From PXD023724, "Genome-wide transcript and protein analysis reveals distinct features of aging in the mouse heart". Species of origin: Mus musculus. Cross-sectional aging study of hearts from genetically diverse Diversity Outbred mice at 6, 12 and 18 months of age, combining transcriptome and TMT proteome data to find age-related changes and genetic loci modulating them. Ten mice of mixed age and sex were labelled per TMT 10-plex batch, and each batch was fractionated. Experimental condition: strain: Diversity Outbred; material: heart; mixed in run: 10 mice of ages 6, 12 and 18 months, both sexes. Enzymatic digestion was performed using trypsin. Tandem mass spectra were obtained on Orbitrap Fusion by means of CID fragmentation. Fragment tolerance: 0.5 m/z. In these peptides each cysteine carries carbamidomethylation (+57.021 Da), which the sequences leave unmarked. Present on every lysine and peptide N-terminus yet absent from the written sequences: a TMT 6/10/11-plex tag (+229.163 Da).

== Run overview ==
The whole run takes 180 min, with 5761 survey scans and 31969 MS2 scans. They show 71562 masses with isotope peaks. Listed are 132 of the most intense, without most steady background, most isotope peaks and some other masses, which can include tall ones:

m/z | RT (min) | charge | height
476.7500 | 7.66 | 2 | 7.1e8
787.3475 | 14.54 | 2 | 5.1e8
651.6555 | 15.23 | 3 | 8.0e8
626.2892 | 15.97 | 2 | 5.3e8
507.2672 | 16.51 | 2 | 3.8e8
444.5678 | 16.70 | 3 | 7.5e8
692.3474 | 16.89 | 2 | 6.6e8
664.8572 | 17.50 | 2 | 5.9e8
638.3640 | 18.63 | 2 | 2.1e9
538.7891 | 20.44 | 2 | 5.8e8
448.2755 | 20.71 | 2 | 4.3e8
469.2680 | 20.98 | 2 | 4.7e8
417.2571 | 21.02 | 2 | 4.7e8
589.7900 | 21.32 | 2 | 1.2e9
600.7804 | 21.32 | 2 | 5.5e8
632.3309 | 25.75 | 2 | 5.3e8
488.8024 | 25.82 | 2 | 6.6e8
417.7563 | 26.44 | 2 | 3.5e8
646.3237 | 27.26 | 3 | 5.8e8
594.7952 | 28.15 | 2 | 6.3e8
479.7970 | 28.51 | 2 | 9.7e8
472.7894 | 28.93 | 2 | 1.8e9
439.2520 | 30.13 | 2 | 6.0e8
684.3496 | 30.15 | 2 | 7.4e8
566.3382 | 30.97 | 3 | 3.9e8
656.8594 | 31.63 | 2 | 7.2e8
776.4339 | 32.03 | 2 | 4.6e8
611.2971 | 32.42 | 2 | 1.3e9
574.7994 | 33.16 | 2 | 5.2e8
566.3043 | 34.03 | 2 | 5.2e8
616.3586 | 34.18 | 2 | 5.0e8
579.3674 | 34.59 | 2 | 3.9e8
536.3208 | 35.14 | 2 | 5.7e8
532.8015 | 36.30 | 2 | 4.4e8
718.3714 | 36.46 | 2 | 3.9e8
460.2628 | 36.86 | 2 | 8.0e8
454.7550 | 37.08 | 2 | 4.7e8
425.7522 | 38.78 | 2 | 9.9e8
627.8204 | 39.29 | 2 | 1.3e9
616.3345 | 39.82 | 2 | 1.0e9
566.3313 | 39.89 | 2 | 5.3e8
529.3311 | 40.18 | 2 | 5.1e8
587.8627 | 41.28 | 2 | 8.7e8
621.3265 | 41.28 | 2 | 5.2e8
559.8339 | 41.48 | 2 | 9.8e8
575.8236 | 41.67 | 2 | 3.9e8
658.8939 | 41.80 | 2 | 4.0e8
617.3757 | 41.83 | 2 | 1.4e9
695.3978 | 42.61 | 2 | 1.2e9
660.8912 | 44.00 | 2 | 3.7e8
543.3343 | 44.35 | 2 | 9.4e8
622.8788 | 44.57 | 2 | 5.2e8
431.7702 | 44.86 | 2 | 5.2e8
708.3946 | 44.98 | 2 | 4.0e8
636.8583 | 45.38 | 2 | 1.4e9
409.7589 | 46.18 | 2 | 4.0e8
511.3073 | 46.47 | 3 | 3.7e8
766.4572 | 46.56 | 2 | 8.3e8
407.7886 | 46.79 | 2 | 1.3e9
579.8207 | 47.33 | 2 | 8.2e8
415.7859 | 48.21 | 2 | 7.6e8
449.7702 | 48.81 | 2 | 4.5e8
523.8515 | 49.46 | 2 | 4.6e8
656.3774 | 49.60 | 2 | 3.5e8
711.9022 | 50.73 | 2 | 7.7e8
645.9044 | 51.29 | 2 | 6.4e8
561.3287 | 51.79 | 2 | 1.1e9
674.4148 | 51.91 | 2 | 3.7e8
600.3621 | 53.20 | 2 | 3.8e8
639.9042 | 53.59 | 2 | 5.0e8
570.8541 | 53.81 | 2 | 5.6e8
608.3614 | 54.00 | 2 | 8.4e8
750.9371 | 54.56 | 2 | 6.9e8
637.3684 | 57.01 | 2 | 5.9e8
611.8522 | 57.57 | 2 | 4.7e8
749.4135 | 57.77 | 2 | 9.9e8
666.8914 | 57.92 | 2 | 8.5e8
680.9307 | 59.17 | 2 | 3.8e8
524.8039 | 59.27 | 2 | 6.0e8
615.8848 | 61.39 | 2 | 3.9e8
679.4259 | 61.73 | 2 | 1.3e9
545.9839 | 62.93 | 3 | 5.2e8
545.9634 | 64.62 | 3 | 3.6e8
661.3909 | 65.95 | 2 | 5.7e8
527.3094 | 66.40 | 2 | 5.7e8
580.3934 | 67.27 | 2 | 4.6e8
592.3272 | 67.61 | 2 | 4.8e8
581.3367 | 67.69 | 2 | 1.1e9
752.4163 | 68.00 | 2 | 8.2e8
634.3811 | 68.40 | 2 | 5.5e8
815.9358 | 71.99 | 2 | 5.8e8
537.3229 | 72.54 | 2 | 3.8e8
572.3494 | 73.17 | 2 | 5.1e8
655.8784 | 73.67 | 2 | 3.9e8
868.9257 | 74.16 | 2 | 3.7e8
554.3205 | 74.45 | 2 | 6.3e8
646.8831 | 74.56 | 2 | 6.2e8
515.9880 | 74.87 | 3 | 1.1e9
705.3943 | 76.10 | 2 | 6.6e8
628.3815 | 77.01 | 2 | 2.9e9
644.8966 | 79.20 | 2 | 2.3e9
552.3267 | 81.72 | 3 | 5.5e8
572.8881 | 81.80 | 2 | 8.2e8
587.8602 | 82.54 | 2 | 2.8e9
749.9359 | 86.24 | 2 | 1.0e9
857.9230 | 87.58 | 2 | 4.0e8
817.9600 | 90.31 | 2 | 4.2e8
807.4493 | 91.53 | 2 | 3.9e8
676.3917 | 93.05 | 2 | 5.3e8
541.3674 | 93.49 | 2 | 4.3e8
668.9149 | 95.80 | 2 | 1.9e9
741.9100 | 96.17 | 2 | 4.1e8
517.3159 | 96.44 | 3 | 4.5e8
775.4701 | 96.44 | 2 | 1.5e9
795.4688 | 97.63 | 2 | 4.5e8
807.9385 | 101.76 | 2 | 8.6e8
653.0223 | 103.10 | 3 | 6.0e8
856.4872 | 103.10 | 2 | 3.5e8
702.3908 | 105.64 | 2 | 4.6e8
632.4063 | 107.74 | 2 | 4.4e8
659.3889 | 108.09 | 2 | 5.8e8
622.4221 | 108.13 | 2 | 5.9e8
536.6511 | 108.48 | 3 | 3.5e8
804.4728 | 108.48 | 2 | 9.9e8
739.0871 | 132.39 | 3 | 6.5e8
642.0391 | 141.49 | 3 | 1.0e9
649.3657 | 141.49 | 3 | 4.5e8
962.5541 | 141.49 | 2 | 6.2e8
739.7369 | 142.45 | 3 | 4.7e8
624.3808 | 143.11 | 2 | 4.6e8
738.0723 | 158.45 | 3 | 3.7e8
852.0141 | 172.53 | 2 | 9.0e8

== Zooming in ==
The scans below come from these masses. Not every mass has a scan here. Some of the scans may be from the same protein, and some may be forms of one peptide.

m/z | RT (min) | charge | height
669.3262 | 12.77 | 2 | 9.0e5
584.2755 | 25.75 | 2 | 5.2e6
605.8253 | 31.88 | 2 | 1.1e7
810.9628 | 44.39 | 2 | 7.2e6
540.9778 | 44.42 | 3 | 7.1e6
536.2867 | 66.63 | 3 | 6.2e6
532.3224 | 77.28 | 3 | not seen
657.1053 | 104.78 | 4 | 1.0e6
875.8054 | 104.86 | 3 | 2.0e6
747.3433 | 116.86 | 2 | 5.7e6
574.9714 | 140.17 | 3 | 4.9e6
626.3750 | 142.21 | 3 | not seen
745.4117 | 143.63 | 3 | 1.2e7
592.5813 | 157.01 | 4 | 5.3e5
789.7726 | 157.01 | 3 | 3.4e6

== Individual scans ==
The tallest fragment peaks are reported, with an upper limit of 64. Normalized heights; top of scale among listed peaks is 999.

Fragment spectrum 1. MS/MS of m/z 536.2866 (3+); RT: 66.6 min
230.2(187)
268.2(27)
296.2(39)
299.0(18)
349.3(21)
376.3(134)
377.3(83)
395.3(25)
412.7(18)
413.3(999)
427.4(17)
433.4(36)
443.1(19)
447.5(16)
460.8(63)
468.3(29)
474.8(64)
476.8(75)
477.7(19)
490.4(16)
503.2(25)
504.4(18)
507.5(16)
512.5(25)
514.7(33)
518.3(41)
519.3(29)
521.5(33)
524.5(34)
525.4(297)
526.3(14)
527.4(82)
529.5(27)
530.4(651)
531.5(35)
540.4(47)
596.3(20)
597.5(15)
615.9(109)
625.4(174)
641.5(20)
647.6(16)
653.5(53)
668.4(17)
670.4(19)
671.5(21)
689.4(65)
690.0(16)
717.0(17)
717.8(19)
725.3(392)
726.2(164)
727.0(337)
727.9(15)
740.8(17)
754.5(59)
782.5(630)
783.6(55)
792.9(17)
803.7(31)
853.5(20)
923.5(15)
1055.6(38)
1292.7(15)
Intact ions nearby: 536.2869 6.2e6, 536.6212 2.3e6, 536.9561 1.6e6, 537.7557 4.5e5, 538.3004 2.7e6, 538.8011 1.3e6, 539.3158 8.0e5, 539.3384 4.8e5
Identified fragments: 413.3: y(6)++; 530.4: y(3); 782.5: b(4); 525.4: y(8)-H2O++; 625.4: a(3); 376.3: y(1); 615.9: y(9)++; 754.5: a(4); 783.6: b(4) isotope; 653.5: b(3); 540.4: b(2); 433.4: y(2); 531.5: y(3) isotope; 349.3: a(1)
Rank 1: FYIEGSEPGK with a sodium ion in place of a proton (+21.982 Da) (unlocalised), probability 0.90
Source protein: Mitochondrial import inner membrane translocase subunit Tim21 (Timm21, Q8CCM6)

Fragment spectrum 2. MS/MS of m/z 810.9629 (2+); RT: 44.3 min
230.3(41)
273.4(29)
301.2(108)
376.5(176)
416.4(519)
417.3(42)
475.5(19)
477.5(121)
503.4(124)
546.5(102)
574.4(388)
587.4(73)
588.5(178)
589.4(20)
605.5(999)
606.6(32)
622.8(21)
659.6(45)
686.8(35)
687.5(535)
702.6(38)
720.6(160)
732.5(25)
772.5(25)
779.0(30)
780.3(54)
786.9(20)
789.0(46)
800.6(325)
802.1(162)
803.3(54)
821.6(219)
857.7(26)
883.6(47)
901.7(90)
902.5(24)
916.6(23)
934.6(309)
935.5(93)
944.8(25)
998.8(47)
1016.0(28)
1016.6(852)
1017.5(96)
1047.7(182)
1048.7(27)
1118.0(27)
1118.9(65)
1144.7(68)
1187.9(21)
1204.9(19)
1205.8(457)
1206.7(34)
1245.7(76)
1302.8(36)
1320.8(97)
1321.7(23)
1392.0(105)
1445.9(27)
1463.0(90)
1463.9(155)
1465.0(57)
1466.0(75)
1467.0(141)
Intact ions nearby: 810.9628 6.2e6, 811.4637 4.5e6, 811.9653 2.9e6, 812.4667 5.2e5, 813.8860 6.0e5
Identified fragments: 605.5: y(3); 1016.6: b(8); 687.5: b(5); 416.4: b(2); 1205.8: y(9); 574.4: b(4); 800.6: b(6); 934.6: y(6); 821.6: y(5); 1047.7: y(7); 588.5: y(3)-NH3; 376.5: y(1); 802.1: precursor-H2O++; 720.6: y(4); 503.4: b(3); 477.5: y(2); 301.2: b(1); 546.5: a(4); 1320.8: y(10); 1017.5: b(8) isotope; 935.5: y(6) isotope; 901.7: b(7); 1245.7: b(10); 1144.7: b(9); 1118.9: y(8); 998.8: b(8)-H2O; 883.6: b(7)-H2O; 659.6: a(5); 417.3: b(2) isotope; 702.6: y(4)-H2O; 1302.8: y(10)-H2O; 1206.7: y(9) isotope; 606.6: y(3) isotope; 273.4: a(1); 1048.7: y(7) isotope; 772.5: a(6); 902.5: b(7) isotope; 1321.7: y(10) isotope; 916.6: y(6)-H2O; 1187.9: y(9)-H2O; 589.4: y(3)-NH3 isotope; 475.5: a(3)
Rank 1: ADSAILTDQTK, probability 0.99
Source protein: Protein unc-45 homolog B (Unc45b, Q8CGY6)

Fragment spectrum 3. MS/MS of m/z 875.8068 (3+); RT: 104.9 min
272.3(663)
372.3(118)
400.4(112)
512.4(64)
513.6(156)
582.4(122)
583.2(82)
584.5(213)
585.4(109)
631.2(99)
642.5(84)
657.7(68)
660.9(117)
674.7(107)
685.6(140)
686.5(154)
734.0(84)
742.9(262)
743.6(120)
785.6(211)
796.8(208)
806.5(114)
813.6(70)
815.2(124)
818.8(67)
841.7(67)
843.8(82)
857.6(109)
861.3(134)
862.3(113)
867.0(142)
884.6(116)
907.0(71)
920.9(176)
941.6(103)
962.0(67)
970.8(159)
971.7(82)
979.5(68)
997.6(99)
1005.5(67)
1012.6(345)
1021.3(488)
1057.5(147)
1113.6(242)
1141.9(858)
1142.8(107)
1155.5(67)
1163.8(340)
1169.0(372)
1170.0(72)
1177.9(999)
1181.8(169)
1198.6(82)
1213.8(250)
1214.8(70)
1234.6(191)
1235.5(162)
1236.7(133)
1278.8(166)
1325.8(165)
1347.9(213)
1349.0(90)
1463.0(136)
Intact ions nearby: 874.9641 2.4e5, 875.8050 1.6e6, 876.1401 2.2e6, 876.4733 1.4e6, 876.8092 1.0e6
Identified fragments: 1177.9: b(21)++; 272.3: y(2); 1021.3: b(18)++; 1169.0: b(21)-H2O++; 1163.8: b(9); 584.5: b(4); 1347.9: b(11); 785.6: y(7) or a(6); 1181.8: y(11); 1278.8: y(12); 970.8: b(17)++; 513.6: b(3); 686.5: y(6); 685.6: b(5); 1463.0: y(14); 815.2: b(14)++; 582.4: b(9)++ or y(11)-H2O++; 372.3: a(2); 884.6: y(8); 400.4: b(2); 585.4: y(5); 674.7: b(11)++ or y(13)-H2O++; 941.6: b(7); 997.6: y(9); 631.2: y(12)-H2O++ or b(10)++; 1349.0: b(11) isotope; 907.0: y(17)++; 813.6: b(6)
Rank 1: GLLATQQAEPSPPSIVVTPSEPR, carrying a sodium ion in place of a proton (+21.982 Da) at an undetermined site, probability 0.90
Source protein: Striated muscle-specific serine/threonine-protein kinase (Speg, Q62407)

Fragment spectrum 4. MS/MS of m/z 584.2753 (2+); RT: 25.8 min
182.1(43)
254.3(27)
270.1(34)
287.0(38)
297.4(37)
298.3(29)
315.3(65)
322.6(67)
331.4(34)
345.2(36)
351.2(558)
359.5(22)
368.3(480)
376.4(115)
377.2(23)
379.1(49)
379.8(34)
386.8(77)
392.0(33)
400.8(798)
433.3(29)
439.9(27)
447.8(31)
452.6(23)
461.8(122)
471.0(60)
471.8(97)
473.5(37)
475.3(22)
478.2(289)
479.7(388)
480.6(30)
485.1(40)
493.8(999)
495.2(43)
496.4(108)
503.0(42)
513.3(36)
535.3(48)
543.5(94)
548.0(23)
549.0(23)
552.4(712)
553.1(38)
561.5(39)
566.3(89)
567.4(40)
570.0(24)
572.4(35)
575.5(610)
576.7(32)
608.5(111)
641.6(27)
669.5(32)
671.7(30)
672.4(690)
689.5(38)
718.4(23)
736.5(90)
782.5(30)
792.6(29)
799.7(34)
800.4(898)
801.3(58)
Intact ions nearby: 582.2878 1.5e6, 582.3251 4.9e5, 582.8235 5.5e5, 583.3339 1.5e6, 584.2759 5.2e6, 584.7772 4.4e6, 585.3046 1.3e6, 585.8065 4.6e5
Identified fragments: 493.8: b(6)++; 800.4: b(5); 400.8: b(5)++; 672.4: b(4); 575.5: precursor-H2O++; 368.3: y(2); 478.2: b(2); 496.4: y(3); 801.3: b(5) isotope; 535.3: b(3); 182.1: y(1); 331.4: b(1); 782.5: b(5)-H2O
Rank 1: TM(ox)GHQWY, probability 0.98
Source protein: Cytochrome c oxidase subunit 2 (Mtco2, P00405)

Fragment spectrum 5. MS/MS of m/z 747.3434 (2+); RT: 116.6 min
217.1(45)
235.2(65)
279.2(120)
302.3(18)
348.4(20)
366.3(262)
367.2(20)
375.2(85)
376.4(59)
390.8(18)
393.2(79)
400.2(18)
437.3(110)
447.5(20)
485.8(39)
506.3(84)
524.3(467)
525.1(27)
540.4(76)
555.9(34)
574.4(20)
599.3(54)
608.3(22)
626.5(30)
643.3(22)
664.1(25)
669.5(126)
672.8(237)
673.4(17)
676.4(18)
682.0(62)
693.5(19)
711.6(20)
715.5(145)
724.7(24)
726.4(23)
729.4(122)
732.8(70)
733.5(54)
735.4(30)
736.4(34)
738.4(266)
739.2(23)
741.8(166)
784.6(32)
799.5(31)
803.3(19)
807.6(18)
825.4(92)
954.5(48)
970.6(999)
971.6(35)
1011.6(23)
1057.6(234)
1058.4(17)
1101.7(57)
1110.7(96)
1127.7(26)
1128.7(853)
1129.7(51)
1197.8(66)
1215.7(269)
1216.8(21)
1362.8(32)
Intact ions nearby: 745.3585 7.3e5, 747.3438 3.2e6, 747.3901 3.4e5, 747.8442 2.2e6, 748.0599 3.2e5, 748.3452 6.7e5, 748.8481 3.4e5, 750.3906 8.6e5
Identified fragments: 970.6: b(5); 1128.7: b(7); 524.3: y(5); 1215.7: b(8); 738.4: precursor-H2O++; 366.3: y(3); 1057.6: b(6); 669.5: b(3); 279.2: y(2); 437.3: y(4); 1110.7: b(7)-H2O; 825.4: y(7); 506.3: y(5)-H2O; 393.2: b(1); 540.4: b(2); 1101.7: y(9); 1129.7: b(7) isotope; 954.5: y(8); 971.6: b(5) isotope; 784.6: b(4); 1362.8: b(9); 525.1: y(5) isotope; 1216.8: b(8) isotope; 367.2: y(3) isotope
Rank 1: YFEN(deam)WSASM(ox)I, probability 0.98
Source protein: Cytochrome c oxidase subunit 2 (Mtco2, P00405)

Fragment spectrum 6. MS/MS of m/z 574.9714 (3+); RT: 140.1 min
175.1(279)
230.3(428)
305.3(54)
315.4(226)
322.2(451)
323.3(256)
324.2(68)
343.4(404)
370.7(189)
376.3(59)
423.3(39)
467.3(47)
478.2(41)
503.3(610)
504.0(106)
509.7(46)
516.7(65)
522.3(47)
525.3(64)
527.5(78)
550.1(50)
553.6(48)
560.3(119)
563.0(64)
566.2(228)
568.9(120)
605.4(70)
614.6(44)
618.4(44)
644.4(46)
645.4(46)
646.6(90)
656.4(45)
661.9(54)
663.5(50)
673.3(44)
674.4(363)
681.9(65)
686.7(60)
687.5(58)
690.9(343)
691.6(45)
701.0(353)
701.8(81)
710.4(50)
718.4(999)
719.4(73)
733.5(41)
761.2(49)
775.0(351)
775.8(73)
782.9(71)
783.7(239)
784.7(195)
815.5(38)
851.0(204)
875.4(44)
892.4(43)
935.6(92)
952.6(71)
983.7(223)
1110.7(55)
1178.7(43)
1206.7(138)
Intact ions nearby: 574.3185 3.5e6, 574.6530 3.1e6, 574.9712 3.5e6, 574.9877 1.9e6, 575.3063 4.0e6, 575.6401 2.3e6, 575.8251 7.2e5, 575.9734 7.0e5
Identified fragments: 718.4: y(6); 503.3: b(7)++; 343.4: b(1); 674.4: b(4); 775.0: b(12)++; 690.9: y(12)++; 175.1: y(1); 315.4: a(1); 568.9: precursor-H2O+++; 560.3: b(8)++; 527.5: b(3); 719.4: y(6) isotope; 952.6: y(8); 605.4: y(5); 525.3: y(9)++; 661.9: b(10)++; 710.4: b(11)++; 656.4: b(4)-H2O
Rank 1: IPSFPPDLGFPER with a sodium ion in place of a proton (+21.982 Da) (unlocalised), probability 0.90
Source protein: NADH dehydrogenase [ubiquinone] 1 beta subcomplex subunit 7 (Ndufb7, Q9CR61)

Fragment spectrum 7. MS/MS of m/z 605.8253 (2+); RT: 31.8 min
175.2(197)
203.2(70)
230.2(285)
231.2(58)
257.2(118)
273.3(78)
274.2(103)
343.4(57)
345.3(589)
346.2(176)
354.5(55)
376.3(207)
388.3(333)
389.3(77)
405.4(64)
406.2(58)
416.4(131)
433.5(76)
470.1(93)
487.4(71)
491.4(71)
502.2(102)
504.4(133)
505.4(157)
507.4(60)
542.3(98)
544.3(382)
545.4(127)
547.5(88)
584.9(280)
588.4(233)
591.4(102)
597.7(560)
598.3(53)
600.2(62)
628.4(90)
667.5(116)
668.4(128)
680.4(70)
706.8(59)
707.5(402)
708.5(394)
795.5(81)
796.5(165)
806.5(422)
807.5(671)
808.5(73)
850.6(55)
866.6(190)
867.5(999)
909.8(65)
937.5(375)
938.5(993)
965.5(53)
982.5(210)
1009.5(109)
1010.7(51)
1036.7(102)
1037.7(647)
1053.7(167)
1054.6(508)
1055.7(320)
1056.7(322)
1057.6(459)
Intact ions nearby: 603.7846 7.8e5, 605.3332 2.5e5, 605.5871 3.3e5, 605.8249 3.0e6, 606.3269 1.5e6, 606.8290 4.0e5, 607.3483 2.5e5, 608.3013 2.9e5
Identified fragments: 345.3: b(1); 806.5: b(5); 707.5: b(4); 544.3: b(3); 937.5: b(6); 388.3: a(2); 175.2: y(1); 866.6: y(7); 504.4: y(4); 416.4: b(2); 545.4: b(3) isotope; 257.2: y(2)-NH3; 667.5: y(5); 274.2: y(2); 1036.7: b(7); 795.5: y(6); 487.4: y(4)-NH3; 405.4: y(3)
Rank 1: DAQYVMVR, probability 0.99
Source protein: Desmoglein-2 (Dsg2, O55111)

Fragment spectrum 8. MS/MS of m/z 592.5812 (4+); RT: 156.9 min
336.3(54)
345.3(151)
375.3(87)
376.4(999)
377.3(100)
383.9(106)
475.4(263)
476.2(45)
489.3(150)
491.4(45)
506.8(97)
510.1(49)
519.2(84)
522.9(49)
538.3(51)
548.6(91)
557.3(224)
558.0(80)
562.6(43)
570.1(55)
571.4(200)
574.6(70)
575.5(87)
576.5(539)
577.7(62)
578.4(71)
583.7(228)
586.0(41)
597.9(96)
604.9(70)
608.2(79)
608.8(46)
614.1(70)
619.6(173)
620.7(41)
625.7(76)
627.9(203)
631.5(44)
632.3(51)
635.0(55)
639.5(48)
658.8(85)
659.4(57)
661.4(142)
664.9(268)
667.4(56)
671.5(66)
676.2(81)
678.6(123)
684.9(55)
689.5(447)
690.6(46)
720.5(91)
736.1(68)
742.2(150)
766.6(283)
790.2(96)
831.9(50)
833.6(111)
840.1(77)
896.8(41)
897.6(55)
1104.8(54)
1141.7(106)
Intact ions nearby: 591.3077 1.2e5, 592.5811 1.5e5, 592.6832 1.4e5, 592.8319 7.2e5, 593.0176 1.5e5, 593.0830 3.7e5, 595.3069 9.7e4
Identified fragments: 376.4: y(1); 576.5: y(3); 689.5: y(4); 766.6: b(4); 475.4: y(2); 557.3: y(8)++; 627.9: b(8)++; 571.4: b(7)++; 345.3: y(4)++; 742.2: b(10)++; 678.6: y(10)++; 383.9: b(4)++; 1141.7: b(7); 377.3: y(1) isotope; 506.8: b(6)++; 548.6: y(8)-H2O++; 840.1: b(12)++; 614.1: y(9)++; 736.1: y(11)++; 671.5: y(4)-H2O; 897.6: b(5); 684.9: b(9)++; 690.6: y(4) isotope; 476.2: y(2) isotope
Rank 1: ILYM(ox)MDEINNPVLTVK, probability 0.85; alternatively ILYMM(ox)DEINNPVLTVK, probability 0.10
Source protein: Cytochrome c oxidase subunit 2 (Mtco2, P00405)

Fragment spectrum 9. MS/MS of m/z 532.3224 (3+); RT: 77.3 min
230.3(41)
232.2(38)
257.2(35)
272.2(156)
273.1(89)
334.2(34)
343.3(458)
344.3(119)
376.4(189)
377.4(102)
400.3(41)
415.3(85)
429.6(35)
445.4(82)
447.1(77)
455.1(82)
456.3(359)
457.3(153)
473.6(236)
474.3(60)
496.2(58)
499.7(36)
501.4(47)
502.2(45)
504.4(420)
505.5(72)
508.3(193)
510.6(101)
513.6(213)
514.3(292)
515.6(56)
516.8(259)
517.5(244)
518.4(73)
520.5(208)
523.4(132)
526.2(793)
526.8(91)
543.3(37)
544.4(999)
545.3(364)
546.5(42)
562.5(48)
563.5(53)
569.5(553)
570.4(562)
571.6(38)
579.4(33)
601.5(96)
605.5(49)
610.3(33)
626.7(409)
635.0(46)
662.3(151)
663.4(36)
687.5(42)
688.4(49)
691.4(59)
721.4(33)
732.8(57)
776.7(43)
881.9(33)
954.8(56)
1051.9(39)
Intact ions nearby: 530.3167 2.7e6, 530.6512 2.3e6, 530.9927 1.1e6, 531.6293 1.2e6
Identified fragments: 544.4: b(4); 569.5: y(5); 343.3: y(3); 504.4: b(9)-H2O++; 626.7: b(11)++; 545.3: b(4) isotope; 456.3: y(4); 516.8: y(10)-H2O++; 513.6: b(9)++; 376.4: y(7)-H2O++; 272.2: y(2); 457.3: y(4) isotope; 662.3: b(12)++; 445.4: b(3)
Rank 1: GSAVPPSTVLLAPR picked at isotope +1, probability 0.60
Source protein: Desmoglein-2 (Dsg2, O55111), if the peptide is right

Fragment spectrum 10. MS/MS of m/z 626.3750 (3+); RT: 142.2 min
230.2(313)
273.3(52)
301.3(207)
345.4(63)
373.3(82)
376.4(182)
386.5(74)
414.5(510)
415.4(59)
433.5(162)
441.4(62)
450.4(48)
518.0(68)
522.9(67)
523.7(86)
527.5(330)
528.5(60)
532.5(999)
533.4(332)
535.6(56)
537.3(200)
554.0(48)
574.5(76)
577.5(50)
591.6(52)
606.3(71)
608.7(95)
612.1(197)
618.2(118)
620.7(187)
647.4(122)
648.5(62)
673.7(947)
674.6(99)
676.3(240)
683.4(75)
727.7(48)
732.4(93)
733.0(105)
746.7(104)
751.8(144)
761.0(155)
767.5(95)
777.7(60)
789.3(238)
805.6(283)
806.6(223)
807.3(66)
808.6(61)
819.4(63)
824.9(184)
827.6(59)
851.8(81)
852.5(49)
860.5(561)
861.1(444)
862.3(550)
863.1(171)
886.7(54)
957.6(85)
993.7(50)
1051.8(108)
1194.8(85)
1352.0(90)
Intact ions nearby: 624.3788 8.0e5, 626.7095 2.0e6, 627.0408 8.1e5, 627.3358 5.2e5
Identified fragments: 532.5: y(3); 673.7: b(11)++; 414.5: b(2); 533.4: y(3) isotope; 527.5: b(3); 805.6: y(6); 676.3: y(11)++; 789.3: y(13)++; 301.3: b(1); 537.3: b(8)++; 620.7: precursor-H2O+++; 376.4: y(1); 433.5: y(2); 751.8: b(13)++; 647.4: y(4); 732.4: y(12)++; 386.5: a(2); 648.5: y(4) isotope; 808.6: b(6); 528.5: b(3) isotope; 535.6: y(8)++; 273.3: a(1)
Rank 1: ALIPLALEGTDVGK plus a sodium ion in place of a proton (+21.982 Da), site not determined, probability 0.90
Source protein: Protein unc-45 homolog B (Unc45b, Q8CGY6)

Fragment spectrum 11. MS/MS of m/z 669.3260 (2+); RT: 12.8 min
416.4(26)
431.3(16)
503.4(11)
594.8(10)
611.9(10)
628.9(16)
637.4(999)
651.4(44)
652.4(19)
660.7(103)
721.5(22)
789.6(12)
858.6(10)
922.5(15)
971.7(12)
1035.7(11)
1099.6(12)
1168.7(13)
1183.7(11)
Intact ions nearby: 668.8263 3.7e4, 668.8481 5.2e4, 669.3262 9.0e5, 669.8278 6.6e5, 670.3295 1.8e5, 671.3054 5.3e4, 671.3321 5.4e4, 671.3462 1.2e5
Identified fragments: 660.7: precursor-H2O++; 416.4: b(2); 721.5: b(5); 431.3: y(3); 503.4: b(3)
Rank 1: GESAM(ox)WQQR, probability 0.90
Source protein: Golgin subfamily A member 2 (Golga2, Q921M4)

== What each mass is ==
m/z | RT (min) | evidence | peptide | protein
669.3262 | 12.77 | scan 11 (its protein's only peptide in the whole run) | GESAM(ox)WQQR | Golga2 (rests on one peptide)
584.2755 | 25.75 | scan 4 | TM(ox)GHQWY | Mtco2
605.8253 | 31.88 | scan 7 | DAQYVMVR | Dsg2
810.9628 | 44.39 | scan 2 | ADSAILTDQTK | Unc45b
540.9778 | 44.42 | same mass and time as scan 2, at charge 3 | ADSAILTDQTK | Unc45b
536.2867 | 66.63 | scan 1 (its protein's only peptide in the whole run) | FYIEGSEPGK with a sodium ion in place of a proton (+21.982 Da); the site is not settled | Timm21 (rests on one peptide)
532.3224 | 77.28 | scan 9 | GSAVPPSTVLLAPR picked at isotope +1 (uncertain) | Dsg2, if the peptide is right
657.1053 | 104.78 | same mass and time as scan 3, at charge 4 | GLLATQQAEPSPPSIVVTPSEPR with a sodium ion in place of a proton (+21.982 Da) (unlocalised) | Speg
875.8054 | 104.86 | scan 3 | GLLATQQAEPSPPSIVVTPSEPR with a sodium ion in place of a proton (+21.982 Da); the site is not settled | Speg
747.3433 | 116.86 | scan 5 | YFEN(deam)WSASM(ox)I | Mtco2
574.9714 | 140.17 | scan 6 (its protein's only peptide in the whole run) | IPSFPPDLGFPER with a sodium ion in place of a proton (+21.982 Da) (unlocalised) | Ndufb7 (rests on one peptide)
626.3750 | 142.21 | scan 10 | ALIPLALEGTDVGK plus a sodium ion in place of a proton (+21.982 Da), site not determined | Unc45b
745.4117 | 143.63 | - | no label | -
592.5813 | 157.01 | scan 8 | ILYM(ox)MDEINNPVLTVK (site uncertain) | Mtco2
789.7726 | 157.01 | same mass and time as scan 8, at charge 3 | ILYM(ox)MDEINNPVLTVK (site uncertain) | Mtco2

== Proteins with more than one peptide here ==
- Scans 2 and 10: 2 peptides of Protein unc-45 homolog B (Unc45b, Q8CGY6). These scans cover residues 640-650 and 678-691 of its 931 residues.
- Scans 4, 5 and 8: 3 peptides of Cytochrome c oxidase subunit 2 (Mtco2, P00405). These scans cover residues 83-105 and 218-227 of its 227 residues.